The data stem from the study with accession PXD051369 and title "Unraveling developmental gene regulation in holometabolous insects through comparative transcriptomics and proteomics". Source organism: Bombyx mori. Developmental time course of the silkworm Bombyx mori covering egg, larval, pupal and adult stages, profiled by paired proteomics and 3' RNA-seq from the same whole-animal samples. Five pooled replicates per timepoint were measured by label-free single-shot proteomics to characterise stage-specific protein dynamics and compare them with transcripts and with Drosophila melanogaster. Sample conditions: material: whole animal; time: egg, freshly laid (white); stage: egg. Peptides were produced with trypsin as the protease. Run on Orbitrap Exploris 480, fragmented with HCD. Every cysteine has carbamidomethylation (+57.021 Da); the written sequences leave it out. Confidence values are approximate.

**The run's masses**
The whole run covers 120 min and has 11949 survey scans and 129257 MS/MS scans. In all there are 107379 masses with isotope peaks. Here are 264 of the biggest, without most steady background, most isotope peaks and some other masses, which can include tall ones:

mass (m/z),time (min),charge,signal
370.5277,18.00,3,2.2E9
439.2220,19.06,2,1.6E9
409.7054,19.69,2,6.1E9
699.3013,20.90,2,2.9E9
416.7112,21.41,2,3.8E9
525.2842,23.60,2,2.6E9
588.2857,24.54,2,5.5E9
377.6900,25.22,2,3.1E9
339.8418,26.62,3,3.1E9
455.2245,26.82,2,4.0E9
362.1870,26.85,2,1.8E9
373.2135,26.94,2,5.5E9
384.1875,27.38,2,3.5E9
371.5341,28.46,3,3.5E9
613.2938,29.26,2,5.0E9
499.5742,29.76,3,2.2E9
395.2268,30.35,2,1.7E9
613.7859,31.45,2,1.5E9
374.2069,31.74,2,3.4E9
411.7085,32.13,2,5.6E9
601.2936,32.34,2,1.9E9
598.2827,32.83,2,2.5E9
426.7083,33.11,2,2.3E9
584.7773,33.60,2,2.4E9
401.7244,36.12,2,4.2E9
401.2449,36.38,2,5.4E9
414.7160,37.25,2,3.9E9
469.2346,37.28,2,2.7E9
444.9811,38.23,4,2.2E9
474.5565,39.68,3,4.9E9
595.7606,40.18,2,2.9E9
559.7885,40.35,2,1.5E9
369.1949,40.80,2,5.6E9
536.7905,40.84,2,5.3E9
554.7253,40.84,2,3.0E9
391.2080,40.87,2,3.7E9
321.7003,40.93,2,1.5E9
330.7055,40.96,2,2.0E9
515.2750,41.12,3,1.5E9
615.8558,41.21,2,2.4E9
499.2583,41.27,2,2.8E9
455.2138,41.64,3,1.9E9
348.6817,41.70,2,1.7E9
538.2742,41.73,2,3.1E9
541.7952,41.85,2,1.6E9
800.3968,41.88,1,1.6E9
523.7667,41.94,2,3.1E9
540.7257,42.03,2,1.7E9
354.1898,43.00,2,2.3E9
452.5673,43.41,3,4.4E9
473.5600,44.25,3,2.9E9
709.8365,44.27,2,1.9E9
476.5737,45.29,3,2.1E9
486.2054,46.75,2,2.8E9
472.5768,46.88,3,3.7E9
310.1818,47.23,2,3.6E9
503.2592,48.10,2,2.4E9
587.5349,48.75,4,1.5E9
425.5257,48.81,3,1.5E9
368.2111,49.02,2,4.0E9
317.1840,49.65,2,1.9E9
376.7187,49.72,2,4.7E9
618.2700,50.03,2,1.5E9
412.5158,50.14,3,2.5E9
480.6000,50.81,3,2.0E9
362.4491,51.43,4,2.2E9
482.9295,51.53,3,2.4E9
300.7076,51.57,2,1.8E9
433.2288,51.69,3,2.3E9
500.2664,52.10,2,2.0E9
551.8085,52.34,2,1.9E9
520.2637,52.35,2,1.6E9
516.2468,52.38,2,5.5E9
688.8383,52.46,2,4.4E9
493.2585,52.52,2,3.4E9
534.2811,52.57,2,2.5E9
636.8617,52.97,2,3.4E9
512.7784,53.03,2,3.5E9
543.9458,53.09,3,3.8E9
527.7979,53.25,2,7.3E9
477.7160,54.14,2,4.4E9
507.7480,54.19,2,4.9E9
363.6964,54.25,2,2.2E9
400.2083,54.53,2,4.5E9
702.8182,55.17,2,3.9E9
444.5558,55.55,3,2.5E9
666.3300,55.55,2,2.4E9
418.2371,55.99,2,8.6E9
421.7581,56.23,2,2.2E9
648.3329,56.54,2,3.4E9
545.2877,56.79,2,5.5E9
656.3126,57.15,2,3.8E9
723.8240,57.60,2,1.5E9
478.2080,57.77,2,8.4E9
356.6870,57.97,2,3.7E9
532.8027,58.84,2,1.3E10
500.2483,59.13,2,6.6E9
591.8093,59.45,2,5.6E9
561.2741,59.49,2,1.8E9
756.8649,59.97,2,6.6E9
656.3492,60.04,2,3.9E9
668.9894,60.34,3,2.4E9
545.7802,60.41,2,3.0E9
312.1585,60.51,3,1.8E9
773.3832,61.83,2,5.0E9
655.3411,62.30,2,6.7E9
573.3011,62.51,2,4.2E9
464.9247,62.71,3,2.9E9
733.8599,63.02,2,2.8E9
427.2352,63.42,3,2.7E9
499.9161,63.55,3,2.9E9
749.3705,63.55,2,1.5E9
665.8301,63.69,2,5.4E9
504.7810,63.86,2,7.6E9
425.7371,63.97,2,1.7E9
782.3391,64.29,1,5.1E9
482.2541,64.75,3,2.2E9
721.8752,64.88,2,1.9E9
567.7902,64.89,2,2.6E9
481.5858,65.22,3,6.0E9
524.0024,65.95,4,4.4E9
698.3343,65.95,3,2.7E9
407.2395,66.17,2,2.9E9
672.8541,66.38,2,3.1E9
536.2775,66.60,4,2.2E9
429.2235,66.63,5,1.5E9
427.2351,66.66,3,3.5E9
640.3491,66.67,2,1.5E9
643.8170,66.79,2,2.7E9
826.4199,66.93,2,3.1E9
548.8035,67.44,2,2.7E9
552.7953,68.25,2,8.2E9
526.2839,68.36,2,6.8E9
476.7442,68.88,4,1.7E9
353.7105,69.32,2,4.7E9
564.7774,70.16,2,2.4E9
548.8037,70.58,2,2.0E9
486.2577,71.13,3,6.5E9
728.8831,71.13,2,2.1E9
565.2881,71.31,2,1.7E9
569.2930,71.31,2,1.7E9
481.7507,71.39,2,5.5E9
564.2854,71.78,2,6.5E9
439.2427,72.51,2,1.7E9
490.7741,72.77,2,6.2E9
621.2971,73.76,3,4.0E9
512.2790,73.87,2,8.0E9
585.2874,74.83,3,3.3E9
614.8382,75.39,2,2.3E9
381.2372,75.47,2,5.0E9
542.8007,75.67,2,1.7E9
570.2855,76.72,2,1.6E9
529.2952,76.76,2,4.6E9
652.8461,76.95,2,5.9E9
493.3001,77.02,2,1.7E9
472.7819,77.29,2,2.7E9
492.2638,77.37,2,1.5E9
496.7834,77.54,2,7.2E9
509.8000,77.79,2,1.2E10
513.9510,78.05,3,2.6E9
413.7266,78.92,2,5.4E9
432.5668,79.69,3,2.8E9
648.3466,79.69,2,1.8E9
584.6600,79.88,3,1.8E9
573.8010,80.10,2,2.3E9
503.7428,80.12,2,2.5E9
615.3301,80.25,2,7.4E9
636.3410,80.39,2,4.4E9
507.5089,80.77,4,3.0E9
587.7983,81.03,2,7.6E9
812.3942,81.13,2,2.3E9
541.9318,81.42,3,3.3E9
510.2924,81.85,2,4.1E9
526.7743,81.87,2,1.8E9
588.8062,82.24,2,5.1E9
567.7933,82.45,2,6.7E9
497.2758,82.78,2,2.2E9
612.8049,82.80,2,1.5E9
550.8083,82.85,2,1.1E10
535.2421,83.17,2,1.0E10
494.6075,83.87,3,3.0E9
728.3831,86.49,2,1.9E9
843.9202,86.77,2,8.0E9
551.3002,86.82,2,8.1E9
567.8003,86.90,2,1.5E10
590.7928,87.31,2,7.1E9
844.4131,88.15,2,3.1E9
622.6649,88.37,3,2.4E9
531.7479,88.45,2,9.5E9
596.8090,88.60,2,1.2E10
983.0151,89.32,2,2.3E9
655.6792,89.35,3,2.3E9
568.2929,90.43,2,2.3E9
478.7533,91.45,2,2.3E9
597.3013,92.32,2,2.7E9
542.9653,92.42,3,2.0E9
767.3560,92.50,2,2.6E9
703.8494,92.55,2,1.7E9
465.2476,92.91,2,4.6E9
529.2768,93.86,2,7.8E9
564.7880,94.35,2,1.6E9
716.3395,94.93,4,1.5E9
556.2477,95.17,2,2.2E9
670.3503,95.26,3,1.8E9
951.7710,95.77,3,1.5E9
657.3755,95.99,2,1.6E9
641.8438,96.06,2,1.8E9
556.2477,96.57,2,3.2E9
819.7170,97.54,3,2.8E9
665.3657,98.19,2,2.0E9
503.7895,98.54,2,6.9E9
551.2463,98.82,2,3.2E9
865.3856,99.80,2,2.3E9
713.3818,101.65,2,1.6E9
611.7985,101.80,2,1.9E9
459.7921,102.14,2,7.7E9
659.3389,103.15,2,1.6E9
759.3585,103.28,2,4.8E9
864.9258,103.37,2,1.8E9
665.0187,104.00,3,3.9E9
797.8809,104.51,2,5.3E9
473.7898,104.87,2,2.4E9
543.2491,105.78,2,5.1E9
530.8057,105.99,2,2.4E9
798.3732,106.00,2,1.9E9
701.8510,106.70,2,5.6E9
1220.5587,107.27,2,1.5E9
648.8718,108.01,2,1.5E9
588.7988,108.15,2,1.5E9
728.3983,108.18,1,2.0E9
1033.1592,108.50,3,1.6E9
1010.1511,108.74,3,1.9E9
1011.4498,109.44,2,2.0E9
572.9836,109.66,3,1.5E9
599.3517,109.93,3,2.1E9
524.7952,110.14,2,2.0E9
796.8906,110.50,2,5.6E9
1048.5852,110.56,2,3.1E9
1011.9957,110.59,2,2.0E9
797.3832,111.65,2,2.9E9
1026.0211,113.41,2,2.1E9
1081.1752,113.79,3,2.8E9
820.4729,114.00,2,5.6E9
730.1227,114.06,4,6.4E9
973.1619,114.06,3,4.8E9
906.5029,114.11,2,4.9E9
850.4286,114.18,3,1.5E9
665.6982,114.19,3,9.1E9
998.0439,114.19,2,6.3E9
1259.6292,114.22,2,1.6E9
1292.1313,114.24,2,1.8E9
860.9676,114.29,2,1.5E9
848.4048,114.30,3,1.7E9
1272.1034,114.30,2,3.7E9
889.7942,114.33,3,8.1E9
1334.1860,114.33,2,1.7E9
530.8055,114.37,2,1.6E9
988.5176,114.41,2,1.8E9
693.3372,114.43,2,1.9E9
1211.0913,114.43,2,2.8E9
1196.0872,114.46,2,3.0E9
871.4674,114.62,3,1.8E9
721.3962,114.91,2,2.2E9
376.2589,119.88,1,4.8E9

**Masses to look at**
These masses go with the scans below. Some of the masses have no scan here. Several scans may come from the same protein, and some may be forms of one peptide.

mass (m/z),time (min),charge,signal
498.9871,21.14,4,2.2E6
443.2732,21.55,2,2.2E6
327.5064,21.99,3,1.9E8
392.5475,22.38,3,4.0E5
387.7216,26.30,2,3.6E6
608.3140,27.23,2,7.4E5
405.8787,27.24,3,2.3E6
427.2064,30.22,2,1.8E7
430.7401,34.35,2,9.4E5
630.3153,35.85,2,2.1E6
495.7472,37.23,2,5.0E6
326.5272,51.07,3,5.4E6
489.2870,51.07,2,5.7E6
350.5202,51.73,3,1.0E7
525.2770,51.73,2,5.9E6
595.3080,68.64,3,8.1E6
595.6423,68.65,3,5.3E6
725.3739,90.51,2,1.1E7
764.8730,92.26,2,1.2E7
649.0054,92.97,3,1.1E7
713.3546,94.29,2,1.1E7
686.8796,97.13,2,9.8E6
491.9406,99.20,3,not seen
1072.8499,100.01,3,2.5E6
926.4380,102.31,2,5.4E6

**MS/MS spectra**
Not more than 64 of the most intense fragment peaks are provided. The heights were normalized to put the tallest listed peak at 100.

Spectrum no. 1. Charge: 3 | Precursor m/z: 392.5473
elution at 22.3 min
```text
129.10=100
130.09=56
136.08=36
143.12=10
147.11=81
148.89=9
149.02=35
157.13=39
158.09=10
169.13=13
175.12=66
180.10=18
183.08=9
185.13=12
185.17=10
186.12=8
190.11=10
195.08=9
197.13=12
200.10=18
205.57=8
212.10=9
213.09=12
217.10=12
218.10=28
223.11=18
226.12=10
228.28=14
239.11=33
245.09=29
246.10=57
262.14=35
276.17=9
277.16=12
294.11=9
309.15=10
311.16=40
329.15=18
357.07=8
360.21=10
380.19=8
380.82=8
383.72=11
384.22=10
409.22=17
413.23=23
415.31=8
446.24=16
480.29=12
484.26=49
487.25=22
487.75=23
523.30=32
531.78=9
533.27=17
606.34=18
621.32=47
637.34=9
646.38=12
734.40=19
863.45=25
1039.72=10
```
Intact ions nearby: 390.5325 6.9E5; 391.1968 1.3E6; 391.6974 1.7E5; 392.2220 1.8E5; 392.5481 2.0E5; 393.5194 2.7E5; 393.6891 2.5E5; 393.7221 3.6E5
Best candidate: LAQEIHAHTR
Est. probability: 99%
Marked peaks:
157.13  a2
158.09  y1-NH3
175.12  y1
185.13  b2
276.17  y2
311.16  y5++
329.15  int AQE
380.19  int EIH
413.23  y3
484.26  y4
487.25  y8-H2O++
487.75  y8-NH3++
531.78  y9++
621.32  y5
734.40  y6
863.45  y7

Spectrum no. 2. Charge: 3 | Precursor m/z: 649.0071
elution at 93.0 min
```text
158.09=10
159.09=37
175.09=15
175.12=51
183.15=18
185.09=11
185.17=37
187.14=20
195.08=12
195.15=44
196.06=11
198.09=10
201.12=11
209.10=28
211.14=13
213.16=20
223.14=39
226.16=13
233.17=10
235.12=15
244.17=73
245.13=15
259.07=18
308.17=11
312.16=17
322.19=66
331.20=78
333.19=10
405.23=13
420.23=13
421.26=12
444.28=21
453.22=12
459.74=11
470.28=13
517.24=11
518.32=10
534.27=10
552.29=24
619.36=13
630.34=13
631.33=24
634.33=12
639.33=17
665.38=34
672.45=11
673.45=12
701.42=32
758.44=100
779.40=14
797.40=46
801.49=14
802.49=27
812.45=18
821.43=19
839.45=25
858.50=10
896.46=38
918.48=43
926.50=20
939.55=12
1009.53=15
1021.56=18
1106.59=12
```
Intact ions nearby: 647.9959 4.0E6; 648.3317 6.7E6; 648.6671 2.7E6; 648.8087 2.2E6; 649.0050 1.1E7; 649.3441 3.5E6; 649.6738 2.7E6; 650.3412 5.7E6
Best candidate: FPHAVLFGGTCGGSIISPK
Est. probability: 99%
Marked peaks:
226.16  y2-H2O
244.17  y2
245.13  b2
308.17  int HAV
331.20  y3
333.19  b6++
405.23  int PHAV
421.26  int HAVL
444.28  y4
453.22  b4
459.74  y9++
552.29  b5
665.38  b6
701.42  y7
758.44  y8
812.45  b7
918.48  y9
926.50  b9
1009.53  b10-H2O

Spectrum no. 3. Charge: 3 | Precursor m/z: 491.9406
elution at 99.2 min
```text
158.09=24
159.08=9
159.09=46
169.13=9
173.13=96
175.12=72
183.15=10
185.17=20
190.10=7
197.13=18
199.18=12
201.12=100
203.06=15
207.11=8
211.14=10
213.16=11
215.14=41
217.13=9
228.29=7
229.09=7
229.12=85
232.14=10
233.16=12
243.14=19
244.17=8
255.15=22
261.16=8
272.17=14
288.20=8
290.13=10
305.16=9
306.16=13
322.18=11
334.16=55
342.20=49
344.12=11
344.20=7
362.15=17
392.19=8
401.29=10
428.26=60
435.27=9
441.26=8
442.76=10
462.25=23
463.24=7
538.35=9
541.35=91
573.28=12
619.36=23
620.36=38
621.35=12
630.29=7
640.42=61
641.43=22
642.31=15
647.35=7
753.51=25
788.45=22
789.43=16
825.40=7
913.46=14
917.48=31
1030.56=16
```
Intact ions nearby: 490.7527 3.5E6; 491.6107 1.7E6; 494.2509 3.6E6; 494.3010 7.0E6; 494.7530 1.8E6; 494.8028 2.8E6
Best candidate: SLEILESYHLLR as its M+1 isotope
Est. probability: 99%
Marked peaks:
158.09  y1-NH3
173.13  a2
175.12  y1
201.12  b2
288.20  y2
401.29  y3
538.35  y4
917.48  y7
1030.56  y8

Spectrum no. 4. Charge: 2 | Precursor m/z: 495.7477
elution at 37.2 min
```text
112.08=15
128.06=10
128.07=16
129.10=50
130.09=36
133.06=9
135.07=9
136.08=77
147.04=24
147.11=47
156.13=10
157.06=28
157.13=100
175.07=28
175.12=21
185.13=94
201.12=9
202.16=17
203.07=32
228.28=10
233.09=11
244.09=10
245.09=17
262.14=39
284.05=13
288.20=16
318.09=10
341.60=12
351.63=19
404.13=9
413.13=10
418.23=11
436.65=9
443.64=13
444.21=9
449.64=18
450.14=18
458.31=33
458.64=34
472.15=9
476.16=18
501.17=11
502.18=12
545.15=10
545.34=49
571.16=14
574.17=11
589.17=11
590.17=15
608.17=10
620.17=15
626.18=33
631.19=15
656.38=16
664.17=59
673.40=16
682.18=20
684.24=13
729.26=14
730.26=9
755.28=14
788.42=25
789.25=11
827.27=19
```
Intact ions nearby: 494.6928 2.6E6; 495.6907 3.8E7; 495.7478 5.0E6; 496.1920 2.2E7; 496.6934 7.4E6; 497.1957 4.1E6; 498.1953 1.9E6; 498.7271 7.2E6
Best candidate: SDDQSGIIR
Est. probability: 99%
Marked peaks:
175.07  a2
175.12  y1
203.07  b2
288.20  y2
318.09  b3
458.31  y4
545.34  y5
656.38  y6-NH3
673.40  y6
788.42  y7

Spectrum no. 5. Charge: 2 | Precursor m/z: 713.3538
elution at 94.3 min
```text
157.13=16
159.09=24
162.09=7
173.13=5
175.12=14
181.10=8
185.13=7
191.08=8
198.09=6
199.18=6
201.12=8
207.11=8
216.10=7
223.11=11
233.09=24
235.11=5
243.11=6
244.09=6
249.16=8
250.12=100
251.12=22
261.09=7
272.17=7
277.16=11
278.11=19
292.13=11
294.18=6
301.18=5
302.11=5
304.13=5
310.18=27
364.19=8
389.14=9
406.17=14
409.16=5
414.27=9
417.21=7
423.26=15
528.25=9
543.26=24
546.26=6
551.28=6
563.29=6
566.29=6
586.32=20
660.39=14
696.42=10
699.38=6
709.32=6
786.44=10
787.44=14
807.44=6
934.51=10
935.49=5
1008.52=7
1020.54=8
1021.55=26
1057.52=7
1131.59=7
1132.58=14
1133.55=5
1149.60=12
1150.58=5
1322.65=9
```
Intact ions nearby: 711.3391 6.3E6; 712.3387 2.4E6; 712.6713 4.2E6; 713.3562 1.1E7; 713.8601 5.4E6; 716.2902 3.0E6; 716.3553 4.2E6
Best candidate: NYQSFSIYLYK
Est. probability: 99%
Marked peaks:
250.12  a2
261.09  b2-NH3
278.11  b2
310.18  y2
364.19  int SIY
389.14  b3-NH3
406.17  b3
423.26  y3
566.29  y9-NH3++
586.32  y4
786.44  y6
1020.54  y8
1131.59  y9-NH3

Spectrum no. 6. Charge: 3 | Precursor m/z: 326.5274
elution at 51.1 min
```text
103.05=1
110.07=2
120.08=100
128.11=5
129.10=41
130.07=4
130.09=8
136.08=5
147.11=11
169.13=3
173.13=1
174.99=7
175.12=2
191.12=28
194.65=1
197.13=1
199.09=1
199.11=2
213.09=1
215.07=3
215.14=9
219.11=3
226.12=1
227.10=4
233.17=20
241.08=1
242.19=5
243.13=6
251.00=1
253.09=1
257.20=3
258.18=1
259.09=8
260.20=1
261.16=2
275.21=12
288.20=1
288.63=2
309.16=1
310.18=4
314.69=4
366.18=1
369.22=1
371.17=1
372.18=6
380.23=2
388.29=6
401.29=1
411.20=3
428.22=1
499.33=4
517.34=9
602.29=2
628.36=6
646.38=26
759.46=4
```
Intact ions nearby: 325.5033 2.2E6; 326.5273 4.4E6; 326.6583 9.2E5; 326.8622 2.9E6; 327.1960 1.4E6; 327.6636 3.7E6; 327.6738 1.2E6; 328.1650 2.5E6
Best candidate: AFIEEIKK
Est. probability: 99%
Marked peaks:
120.08  immonium F
129.10  y1-H2O
130.09  y1-NH3
147.11  y1
191.12  a2
194.65  y3++
215.14  int IE-CO
219.11  b2
233.17  int FI-CO
241.08  int EE-H2O
242.19  int IK
243.13  int IE
257.20  y2-H2O
258.18  y2-NH3
259.09  int EE
261.16  int FI
275.21  y2
314.69  y5-H2O++
372.18  int IEE
380.23  y6++
388.29  y3
499.33  y4-H2O
517.34  y4
628.36  y5-H2O
646.38  y5
759.46  y6

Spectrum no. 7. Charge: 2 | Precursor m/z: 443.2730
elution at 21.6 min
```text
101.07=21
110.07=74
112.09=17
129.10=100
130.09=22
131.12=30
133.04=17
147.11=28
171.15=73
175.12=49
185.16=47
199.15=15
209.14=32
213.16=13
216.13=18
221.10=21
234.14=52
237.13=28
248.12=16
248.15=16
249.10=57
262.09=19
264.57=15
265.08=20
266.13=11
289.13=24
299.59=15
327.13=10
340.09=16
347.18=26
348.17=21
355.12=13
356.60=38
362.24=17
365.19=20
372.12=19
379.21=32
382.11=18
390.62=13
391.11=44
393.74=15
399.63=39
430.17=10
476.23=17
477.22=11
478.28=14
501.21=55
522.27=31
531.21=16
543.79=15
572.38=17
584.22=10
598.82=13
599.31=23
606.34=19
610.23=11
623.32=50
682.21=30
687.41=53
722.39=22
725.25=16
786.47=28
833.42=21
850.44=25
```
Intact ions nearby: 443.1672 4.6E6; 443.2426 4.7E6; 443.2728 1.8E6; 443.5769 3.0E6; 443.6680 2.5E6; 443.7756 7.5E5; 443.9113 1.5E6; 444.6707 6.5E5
Best candidate: VVDKPISK
Est. probability: 85%
Marked peaks:
129.10  y1-H2O
130.09  y1-NH3
147.11  y1
171.15  a2
199.15  b2
216.13  y2-H2O
234.14  y2
393.74  y7++
572.38  y5
687.41  y6
786.47  y7
Probable second peptide in the scan: IQHVQVTCKSK, 3+, precursor 443.24. Ions: y3 362.24, b3 379.21, b4 478.28, y4 522.27, b5 606.34, y5 623.32, y6 722.39, y7 850.44

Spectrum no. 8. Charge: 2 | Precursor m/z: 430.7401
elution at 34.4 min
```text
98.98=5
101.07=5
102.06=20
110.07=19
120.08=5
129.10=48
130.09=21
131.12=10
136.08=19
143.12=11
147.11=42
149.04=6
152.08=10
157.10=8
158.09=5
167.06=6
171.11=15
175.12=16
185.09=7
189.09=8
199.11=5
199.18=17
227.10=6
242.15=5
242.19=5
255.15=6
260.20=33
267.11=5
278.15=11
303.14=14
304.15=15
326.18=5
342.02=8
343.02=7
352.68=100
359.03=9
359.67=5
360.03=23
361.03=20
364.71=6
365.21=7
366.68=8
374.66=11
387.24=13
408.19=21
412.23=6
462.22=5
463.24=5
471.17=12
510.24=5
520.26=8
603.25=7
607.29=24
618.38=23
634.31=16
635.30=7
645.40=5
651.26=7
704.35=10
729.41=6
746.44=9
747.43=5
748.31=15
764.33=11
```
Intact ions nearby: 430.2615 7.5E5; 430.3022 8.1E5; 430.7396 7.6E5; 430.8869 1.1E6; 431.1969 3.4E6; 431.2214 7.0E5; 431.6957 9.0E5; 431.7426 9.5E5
Best candidate: LITAEADK
Est. probability: 55%
Marked peaks:
102.06  immonium E
129.10  y1-H2O
130.09  y1-NH3
147.11  y1
199.18  a2
462.22  y4
634.31  y6

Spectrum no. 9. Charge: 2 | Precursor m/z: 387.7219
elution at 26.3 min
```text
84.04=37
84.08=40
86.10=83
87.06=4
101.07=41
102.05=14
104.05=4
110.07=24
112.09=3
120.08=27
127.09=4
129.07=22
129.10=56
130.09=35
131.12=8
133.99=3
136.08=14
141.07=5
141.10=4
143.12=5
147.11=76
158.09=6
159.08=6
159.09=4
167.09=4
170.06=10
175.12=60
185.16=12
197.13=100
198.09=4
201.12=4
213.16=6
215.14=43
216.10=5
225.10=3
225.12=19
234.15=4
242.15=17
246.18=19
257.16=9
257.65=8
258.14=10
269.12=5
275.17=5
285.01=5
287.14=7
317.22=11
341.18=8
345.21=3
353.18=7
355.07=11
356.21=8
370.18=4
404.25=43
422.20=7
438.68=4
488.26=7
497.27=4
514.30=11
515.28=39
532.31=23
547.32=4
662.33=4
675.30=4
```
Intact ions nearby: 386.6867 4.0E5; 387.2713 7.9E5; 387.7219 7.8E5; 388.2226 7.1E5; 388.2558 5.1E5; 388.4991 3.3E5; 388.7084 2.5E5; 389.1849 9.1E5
Best candidate: EIQSAVK
Est. probability: 99%
Marked peaks:
84.04  immonium E-H2O
84.08  immonium K-NH3
86.10  immonium L/I
101.07  immonium Q
102.05  a1
129.10  y1-H2O
130.09  y1-NH3
141.07  int SA-H2O
147.11  y1
159.08  int SA
198.09  int QS-H2O
215.14  a2
216.10  int QS
225.12  b2-H2O
242.15  int IQ
246.18  y2
257.65  y5-H2O++
258.14  y5-NH3++
269.12  int QSA-H2O
287.14  int QSA
317.22  y3
404.25  y4
514.30  y5-H2O
515.28  y5-NH3
532.31  y5

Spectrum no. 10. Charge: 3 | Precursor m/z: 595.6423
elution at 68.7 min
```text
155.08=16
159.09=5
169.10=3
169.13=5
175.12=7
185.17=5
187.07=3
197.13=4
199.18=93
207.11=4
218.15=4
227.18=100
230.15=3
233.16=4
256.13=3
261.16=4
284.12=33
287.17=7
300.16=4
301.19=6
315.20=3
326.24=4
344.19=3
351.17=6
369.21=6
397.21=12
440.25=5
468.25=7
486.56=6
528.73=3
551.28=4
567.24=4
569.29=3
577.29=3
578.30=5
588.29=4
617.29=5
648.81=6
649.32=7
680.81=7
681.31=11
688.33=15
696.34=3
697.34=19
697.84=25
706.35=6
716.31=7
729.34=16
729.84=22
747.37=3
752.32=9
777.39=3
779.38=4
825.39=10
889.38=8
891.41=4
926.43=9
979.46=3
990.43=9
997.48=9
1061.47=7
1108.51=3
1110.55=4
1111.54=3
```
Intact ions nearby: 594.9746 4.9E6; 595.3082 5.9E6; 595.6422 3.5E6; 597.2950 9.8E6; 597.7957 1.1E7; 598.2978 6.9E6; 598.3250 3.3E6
Best candidate: LLVPGELATHANSEGM[Oxidation]K as its M+2 isotope
Est. probability: 99%
Marked peaks:
155.08  int PG
169.13  int VP-CO
187.07  int GE
197.13  int VP
199.18  a2
227.18  b2
230.15  y2-CH4SO
284.12  y5++
287.17  y3-CH4SO
300.16  int GEL
326.24  b3
351.17  y3
397.21  int PGEL
468.25  int PGELA
486.56  y14+++
567.24  y5
569.29  int PGELAT
617.29  y6-CH4SO
648.81  y13-CH4SO++
649.32  y13-CH4SO++ isotope
680.81  y13++
697.34  y14-CH4SO++
697.84  y14-CH4SO++ isotope
729.34  y14++
729.84  y14++ isotope
752.32  y7
825.39  y8-CH4SO
889.38  y8
926.43  y9-CH4SO
990.43  y9
997.48  y10-CH4SO
1061.47  y10
1110.55  y11-CH4SO

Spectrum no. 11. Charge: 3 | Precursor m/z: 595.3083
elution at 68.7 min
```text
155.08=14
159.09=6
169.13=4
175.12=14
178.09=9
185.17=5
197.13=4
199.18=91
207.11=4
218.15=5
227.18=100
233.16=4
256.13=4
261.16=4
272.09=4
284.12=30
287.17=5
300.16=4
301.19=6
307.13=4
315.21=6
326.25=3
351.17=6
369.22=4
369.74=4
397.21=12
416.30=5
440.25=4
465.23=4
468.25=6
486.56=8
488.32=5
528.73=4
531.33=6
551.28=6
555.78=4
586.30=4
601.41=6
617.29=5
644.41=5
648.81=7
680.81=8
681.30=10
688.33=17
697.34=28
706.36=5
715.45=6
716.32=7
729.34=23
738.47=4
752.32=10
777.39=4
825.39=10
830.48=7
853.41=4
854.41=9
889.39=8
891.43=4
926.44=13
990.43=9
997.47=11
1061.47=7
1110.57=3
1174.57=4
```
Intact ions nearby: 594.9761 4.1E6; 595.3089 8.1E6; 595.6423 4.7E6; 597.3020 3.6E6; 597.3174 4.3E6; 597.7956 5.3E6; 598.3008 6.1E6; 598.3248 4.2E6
Best candidate: LLVPGELATHANSEGM[Oxidation]K as its M+1 isotope
Est. probability: 99%
Marked peaks:
155.08  int PG
169.13  int VP-CO
197.13  int VP
199.18  a2
227.18  b2
284.12  y5++
287.17  y3-CH4SO
300.16  int GEL
326.25  b3
351.17  y3
397.21  int PGEL
468.25  int PGELA
486.56  y14+++
617.29  y6-CH4SO
648.81  y13-CH4SO++
680.81  y13++
688.33  y7-CH4SO
697.34  y14-CH4SO++
729.34  y14++
752.32  y7
825.39  y8-CH4SO
889.39  y8
926.44  y9-CH4SO
990.43  y9
997.47  y10-CH4SO
1061.47  y10

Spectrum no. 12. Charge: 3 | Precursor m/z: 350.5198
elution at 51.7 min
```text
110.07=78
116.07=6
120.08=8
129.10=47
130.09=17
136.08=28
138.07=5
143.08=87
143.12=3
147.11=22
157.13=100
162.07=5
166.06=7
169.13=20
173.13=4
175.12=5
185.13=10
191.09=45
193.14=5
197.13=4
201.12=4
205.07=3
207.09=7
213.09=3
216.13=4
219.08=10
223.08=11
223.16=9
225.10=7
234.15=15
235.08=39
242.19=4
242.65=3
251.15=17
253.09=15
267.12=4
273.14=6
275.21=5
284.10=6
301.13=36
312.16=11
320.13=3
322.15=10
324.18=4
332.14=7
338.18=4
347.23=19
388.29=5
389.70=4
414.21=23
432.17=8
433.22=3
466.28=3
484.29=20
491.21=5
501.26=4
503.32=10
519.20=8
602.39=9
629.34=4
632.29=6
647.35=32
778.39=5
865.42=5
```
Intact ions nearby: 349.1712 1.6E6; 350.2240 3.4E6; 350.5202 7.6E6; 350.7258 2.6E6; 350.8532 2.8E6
Best candidate: AISMYHLSK
Est. probability: 99%
Marked peaks:
110.07  immonium H
129.10  y1-H2O
130.09  y1-NH3
136.08  immonium Y
147.11  y1
157.13  a2
173.13  int IS-CO
185.13  b2
191.09  int SM-CO
201.12  int IS
216.13  y2-H2O
219.08  int SM
223.16  int HL-CO
234.15  y2
242.65  y4++
251.15  int HL
273.14  int YH-CO
301.13  int YH
324.18  y5++
338.18  int HLS
347.23  y3
389.70  y6++
414.21  int YHL
432.17  int MYH
466.28  y4-H2O
484.29  y4
629.34  y5-H2O
647.35  y5
778.39  y6
865.42  y7

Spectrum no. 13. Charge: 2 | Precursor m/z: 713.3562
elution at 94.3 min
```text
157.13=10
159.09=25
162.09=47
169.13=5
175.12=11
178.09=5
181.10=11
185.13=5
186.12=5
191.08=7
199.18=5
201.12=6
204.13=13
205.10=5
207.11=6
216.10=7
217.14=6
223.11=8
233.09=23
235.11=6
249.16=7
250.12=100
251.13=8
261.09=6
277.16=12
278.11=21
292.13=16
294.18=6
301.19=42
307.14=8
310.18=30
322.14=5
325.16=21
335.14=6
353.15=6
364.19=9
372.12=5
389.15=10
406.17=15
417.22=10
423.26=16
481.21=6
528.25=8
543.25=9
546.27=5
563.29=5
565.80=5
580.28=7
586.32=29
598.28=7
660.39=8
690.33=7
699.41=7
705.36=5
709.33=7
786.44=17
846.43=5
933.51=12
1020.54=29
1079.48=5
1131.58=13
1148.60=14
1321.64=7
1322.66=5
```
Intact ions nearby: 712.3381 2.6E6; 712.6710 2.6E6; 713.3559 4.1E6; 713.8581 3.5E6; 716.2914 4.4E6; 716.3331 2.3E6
The same precursor as scan 5 and at about the same time. The peaks in common include scan 5's b2, b3, y2, y3, y4, y6 and y8.
Best candidate: NYQSFSIYLYK
Est. probability: 99%
Marked peaks:
201.12  int SI
207.11  int SF-CO
216.10  int QS
235.11  int SF
249.16  int IY-CO
250.12  a2
261.09  b2-NH3
277.16  int IY
278.11  b2
292.13  int YQ
310.18  y2
322.14  int SFS
364.19  int SIY
389.15  b3-NH3
406.17  b3
423.26  y3
565.80  y9-H2O++
586.32  y4
699.41  y5
786.44  y6
933.51  y7
1020.54  y8
1131.58  y9-NH3
1148.60  y9

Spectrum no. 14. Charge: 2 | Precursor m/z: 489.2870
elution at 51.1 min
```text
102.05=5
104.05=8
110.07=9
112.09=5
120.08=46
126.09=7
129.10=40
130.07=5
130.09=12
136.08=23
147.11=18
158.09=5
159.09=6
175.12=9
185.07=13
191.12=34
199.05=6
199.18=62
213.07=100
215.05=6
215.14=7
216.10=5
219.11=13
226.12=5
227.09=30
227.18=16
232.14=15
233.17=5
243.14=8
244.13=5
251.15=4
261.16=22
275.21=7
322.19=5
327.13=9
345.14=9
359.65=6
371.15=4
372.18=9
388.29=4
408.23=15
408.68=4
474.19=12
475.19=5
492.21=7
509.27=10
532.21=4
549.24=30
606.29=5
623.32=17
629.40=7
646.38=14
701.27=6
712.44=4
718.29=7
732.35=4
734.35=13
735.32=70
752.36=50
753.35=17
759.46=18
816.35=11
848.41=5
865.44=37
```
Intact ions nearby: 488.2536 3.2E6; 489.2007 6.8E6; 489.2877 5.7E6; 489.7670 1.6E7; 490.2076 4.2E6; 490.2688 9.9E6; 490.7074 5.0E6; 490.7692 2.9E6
The same neutral mass as scan 6, at another charge and at about the same time. Recurring here: scan 6's b2, y1, y2, y3, y5 and y6.
Best candidate: AFIEEIKK
Est. probability: 98%
Marked peaks:
102.05  immonium E
120.08  immonium F
129.10  y1-H2O
130.09  y1-NH3
147.11  y1
191.12  a2
219.11  b2
275.21  y2
388.29  y3
646.38  y5
759.46  y6

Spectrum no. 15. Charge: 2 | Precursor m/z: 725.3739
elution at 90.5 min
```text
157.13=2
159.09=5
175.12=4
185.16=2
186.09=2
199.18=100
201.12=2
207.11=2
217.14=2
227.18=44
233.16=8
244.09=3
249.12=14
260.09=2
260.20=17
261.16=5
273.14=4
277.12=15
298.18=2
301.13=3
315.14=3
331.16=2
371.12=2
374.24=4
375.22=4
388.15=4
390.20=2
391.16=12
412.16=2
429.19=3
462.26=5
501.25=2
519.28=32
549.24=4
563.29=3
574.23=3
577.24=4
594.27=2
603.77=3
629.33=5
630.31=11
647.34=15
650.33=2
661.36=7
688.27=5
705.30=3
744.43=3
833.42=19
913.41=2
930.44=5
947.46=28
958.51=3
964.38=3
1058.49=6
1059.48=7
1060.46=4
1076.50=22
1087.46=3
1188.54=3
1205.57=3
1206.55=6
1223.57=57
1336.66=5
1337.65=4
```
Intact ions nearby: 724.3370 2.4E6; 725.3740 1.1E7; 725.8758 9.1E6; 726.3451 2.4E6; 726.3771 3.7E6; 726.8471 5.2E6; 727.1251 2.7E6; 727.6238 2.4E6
Best candidate: IIFENWQGSDLK
Est. probability: 99%
Marked peaks:
159.09  immonium W
199.18  a2
227.18  b2
233.16  int IF-CO
244.09  int EN
249.12  int FE-CO
260.09  int GSD
260.20  y2
261.16  int IF
273.14  int NW-CO
277.12  int FE
301.13  int NW
315.14  int WQ
374.24  b3
375.22  y3
388.15  int QGSD
390.20  int IFE
391.16  int FEN
429.19  int NWQ
462.26  y4
519.28  y5
577.24  int FENW
603.77  y10-NH3++
629.33  y6-H2O
630.31  y6-NH3
647.34  y6
833.42  y7
930.44  y8-NH3
947.46  y8
1058.49  b9-NH3
1059.48  y9-NH3
1076.50  y9
1205.57  y10-H2O
1206.55  y10-NH3
1223.57  y10
1336.66  y11

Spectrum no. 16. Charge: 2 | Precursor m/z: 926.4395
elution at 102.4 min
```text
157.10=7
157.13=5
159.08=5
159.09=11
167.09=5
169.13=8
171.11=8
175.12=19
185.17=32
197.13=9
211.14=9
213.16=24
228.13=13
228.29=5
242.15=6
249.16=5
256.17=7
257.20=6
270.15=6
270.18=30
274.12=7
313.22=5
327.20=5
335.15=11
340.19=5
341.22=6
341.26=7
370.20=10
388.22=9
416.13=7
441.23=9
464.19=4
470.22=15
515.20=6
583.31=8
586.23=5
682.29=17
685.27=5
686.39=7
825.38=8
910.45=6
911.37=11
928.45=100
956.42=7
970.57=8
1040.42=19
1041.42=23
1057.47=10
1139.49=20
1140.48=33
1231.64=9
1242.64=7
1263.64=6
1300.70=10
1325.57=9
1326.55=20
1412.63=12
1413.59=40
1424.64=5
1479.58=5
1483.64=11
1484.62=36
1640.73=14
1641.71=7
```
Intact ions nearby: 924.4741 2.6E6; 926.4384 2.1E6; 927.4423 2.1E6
Best candidate: LVGVASWVENDAFECR
Est. probability: 99%
Marked peaks:
159.09  immonium W
175.12  y1
185.17  a2
213.16  b2
228.13  int GVA
256.17  int VGV
270.18  b3
327.20  int VGVA
335.15  y2
464.19  y3
682.29  y5
911.37  y7
1040.42  y8
1041.42  y8 isotope
1139.49  y9
1325.57  y10
1483.64  y12

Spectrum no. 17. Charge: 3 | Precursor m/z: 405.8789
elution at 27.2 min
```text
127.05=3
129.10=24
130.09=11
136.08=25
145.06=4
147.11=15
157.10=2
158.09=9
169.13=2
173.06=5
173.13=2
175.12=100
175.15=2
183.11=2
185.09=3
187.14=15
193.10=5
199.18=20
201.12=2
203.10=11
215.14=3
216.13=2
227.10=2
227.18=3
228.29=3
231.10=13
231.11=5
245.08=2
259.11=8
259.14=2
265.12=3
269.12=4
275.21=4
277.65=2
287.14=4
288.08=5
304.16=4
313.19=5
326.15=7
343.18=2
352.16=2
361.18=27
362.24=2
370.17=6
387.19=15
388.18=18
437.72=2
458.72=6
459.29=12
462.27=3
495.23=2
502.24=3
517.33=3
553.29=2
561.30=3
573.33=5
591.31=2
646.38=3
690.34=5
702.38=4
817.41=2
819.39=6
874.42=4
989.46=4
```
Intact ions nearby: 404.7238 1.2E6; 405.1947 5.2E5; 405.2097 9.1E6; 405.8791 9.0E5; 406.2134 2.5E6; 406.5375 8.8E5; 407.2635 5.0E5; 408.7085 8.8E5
Best candidate: LIDGDENPSKK
Est. probability: 99%
Marked peaks:
129.10  y1-H2O
130.09  y1-NH3
147.11  y1
199.18  a2
227.18  b2
275.21  y2
343.18  y6-NH3++
362.24  y3
437.72  y8++
459.29  y4
495.23  y9++
573.33  y5
702.38  y6
817.41  y7
874.42  y8
989.46  y9

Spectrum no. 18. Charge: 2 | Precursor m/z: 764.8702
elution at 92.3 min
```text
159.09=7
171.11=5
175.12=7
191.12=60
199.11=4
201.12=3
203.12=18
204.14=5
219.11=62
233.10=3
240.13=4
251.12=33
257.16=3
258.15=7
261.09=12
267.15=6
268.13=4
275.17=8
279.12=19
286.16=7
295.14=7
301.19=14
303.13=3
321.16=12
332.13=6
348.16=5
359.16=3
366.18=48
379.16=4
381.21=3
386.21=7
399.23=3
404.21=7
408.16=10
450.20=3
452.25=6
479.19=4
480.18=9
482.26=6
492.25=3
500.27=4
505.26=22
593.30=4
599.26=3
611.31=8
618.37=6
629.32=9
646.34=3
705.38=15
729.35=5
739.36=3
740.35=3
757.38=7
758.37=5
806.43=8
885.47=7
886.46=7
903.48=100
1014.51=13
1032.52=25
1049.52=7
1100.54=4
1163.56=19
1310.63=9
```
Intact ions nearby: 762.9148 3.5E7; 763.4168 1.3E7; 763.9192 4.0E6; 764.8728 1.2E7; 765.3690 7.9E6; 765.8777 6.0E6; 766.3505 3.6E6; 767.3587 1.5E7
Best candidate: AFFMEPTSLTEQK
Est. probability: 99%
Marked peaks:
171.11  int PT-CO
191.12  a2
199.11  int PT
201.12  int SL
219.11  b2
233.10  int ME-CO
251.12  int FM-CO
257.16  y2-H2O
258.15  y2-NH3
261.09  int ME
267.15  int FF-CO
275.17  y2
279.12  int FM
295.14  int FF
359.16  int TEQ
366.18  b3
386.21  y3-H2O
399.23  int PTSL
404.21  y3
408.16  int FME
452.25  y8++
500.27  int PTSLT
505.26  y4
629.32  int PTSLTE
705.38  y6
729.35  y12++
806.43  y7
885.47  y8-H2O
886.46  y8-NH3
903.48  y8
1014.51  y9-H2O
1032.52  y9
1163.56  y10
1310.63  y11

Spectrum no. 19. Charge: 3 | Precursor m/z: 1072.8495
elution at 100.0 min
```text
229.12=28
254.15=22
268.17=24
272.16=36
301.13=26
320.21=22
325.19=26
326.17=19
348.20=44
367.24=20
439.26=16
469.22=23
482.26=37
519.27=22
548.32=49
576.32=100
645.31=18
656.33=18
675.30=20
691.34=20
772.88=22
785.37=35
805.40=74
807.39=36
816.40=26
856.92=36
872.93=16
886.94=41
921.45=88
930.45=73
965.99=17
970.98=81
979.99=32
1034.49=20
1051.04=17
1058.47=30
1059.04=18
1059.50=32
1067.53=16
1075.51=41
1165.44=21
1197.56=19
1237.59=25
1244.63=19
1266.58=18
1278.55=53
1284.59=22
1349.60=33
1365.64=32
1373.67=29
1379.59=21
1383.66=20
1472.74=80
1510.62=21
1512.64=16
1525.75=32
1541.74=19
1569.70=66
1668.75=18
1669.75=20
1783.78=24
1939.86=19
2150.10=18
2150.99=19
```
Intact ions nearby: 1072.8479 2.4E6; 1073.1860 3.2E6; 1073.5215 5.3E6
Best candidate: VATLDDQPNLPIGVDVGYAGYGTDEHGGVMR
Est. probability: 90%
Marked peaks:
254.15  b3-H2O
268.17  int PIG
272.16  b3
325.19  int PNL
367.24  b4-H2O
482.26  b5-H2O
519.27  y5
656.33  y6
675.30  y13++
785.37  y7
1058.47  y10
1067.53  b10
1075.51  y21++
1237.59  y24++
1278.55  y12
1349.60  y13
1512.64  y14
1569.70  y15
1668.75  y16
1669.75  y16 isotope
1783.78  y17
1939.86  y19

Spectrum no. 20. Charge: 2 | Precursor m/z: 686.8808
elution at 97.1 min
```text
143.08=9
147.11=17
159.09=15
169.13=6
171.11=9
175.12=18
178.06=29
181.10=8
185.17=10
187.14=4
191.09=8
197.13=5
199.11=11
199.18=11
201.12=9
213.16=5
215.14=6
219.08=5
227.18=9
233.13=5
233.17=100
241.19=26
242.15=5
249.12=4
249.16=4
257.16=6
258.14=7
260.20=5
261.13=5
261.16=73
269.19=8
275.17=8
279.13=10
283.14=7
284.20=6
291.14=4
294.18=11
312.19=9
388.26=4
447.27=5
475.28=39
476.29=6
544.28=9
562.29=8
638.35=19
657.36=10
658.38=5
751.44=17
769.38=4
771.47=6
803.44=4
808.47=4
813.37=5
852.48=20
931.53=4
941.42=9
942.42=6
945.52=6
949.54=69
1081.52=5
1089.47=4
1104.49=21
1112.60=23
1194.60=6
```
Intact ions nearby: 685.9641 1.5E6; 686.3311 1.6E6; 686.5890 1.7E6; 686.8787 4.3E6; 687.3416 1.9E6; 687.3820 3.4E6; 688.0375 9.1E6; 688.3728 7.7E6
Best candidate: IFYPTLYSIQK
Est. probability: 99%
Marked peaks:
147.11  y1
171.11  int PT-CO
181.10  int PT-H2O
187.14  int TL-CO
197.13  int TL-H2O
199.11  int PT
201.12  int SI
215.14  int TL
233.13  int YP-CO
233.17  a2
242.15  int IQ
257.16  y2-H2O
258.14  y2-NH3
261.13  int YP
261.16  b2
275.17  y2
294.18  int PTL-H2O
312.19  int PTL
388.26  y3
475.28  y8++
562.29  int PTLYS
638.35  y5
751.44  y6
852.48  y7
931.53  y8-H2O
949.54  y8
1112.60  y9

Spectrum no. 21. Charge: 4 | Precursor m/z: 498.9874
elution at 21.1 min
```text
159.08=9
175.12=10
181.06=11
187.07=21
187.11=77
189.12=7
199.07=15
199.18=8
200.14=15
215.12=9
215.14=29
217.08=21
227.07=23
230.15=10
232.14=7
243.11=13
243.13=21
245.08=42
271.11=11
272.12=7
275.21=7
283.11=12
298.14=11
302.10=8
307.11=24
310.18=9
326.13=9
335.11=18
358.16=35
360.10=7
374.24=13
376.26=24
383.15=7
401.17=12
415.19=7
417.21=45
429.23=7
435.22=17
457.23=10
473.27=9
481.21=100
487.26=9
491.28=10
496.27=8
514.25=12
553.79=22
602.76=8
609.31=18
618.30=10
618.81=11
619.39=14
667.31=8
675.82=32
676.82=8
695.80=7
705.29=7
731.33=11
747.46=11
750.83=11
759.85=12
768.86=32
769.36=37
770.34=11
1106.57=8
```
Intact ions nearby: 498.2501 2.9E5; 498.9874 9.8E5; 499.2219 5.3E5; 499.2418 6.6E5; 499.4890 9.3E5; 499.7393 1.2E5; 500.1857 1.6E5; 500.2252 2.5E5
Best candidate: no peptide assigned

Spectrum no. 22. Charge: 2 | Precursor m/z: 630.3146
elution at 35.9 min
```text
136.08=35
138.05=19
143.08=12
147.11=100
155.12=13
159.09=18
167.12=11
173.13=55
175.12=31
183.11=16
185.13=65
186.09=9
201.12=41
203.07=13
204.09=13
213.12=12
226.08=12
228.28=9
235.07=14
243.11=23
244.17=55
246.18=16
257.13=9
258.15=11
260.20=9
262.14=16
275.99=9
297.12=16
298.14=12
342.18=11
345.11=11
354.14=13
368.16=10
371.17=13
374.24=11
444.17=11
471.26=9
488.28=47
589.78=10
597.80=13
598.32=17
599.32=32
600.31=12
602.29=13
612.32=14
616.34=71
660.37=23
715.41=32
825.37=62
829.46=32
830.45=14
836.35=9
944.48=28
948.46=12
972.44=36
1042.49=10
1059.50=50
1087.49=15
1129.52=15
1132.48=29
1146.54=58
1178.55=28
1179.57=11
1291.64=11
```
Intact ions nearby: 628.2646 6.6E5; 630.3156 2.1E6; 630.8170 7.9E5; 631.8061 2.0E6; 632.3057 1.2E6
Best candidate: LSDDNVQNQVK
Est. probability: 99%
Marked peaks:
147.11  y1
173.13  a2
183.11  b2-H2O
201.12  b2
203.07  int SD
243.11  int QN
246.18  y2
298.14  b3-H2O
342.18  int NVQ
345.11  int DDN
371.17  int QNQ
374.24  y3
444.17  int DDNV
471.26  y4-NH3
488.28  y4
599.32  y5-NH3
616.34  y5
715.41  y6
829.46  y7
944.48  y8
1042.49  y9-NH3
1059.50  y9
1129.52  y10-NH3
1146.54  y10

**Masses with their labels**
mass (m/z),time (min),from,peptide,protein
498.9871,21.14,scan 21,no label,-
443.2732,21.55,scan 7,VVDKPISK,Core Histone H2A/H2B/H3 domain-containing protein (A0A8R2DKR5)
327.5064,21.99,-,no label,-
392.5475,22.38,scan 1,LAQEIHAHTR,Replication factor C subunit 1 (A0A8R1WEV7)
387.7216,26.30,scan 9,EIQSAVK,Core Histone H2A/H2B/H3 domain-containing protein (A0A8R2DKR5)
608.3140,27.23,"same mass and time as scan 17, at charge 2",LIDGDENPSKK,Chitinase domain-containing protein 1 (A0A8R2ARL8)
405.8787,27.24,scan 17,LIDGDENPSKK,Chitinase domain-containing protein 1 (A0A8R2ARL8)
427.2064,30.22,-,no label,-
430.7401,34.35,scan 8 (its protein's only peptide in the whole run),LITAEADK (uncertain),"Pleiotropic regulator 1 (A0A8R1WIX8), if the peptide is right (rests on one peptide)"
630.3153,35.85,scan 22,LSDDNVQNQVK,Replication factor C subunit 1 (A0A8R1WEV7)
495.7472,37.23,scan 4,SDDQSGIIR,Scolexin (Q1HPY5)
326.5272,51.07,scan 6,AFIEEIKK,Chitinase domain-containing protein 1 (A0A8R2ARL8)
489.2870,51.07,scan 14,AFIEEIKK,Chitinase domain-containing protein 1 (A0A8R2ARL8)
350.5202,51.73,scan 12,AISMYHLSK,Core Histone H2A/H2B/H3 domain-containing protein (A0A8R2DKR5)
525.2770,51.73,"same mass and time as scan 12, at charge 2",AISMYHLSK,Core Histone H2A/H2B/H3 domain-containing protein (A0A8R2DKR5)
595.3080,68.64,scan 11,LLVPGELATHANSEGM[Oxidation]K as its M+1 isotope,Core Histone H2A/H2B/H3 domain-containing protein (A0A8R2DKR5)
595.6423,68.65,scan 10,LLVPGELATHANSEGM[Oxidation]K as its M+2 isotope,Core Histone H2A/H2B/H3 domain-containing protein (A0A8R2DKR5)
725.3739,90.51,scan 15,IIFENWQGSDLK,Chitinase domain-containing protein 1 (A0A8R2ARL8)
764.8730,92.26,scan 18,AFFMEPTSLTEQK,Chitinase domain-containing protein 1 (A0A8R2ARL8)
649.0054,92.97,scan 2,FPHAVLFGGTCGGSIISPK,Scolexin (Q1HPY5)
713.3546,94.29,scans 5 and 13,NYQSFSIYLYK,Core Histone H2A/H2B/H3 domain-containing protein (A0A8R2DKR5)
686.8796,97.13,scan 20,IFYPTLYSIQK,Chitinase domain-containing protein 1 (A0A8R2ARL8)
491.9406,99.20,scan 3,SLEILESYHLLR as its M+1 isotope,Replication factor C subunit 1 (A0A8R1WEV7)
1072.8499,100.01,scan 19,VATLDDQPNLPIGVDVGYAGYGTDEHGGVMR,Scolexin (Q1HPY5)
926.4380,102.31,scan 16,LVGVASWVENDAFECR,Scolexin (Q1HPY5)

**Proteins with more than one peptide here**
- Scans 1, 3 and 22: 3 peptides of Replication factor C subunit 1 (101736557, A0A8R1WEV7). These scans cover residues 449-459, 878-887 and 924-935 of its 1050 residues.
- Scans 2, 4, 16 and 19: 4 peptides of Scolexin (100101171, Q1HPY5). These scans cover residues 57-75, 99-107, 159-189 and 245-260 of its 283 residues.
- Scans 5, 7, 9, 10, 11, 12 and 13: 5 peptides of Core Histone H2A/H2B/H3 domain-containing protein (A0A8R2DKR5). These scans cover residues 17-24, 33-43 and 94-126 of its 136 residues.
- Scans 6, 14, 15, 17, 18 and 20: 5 peptides of Chitinase domain-containing protein 1 (101745440, A0A8R2ARL8). These scans cover residues 150-182, 284-294 and 356-366 of its 394 residues.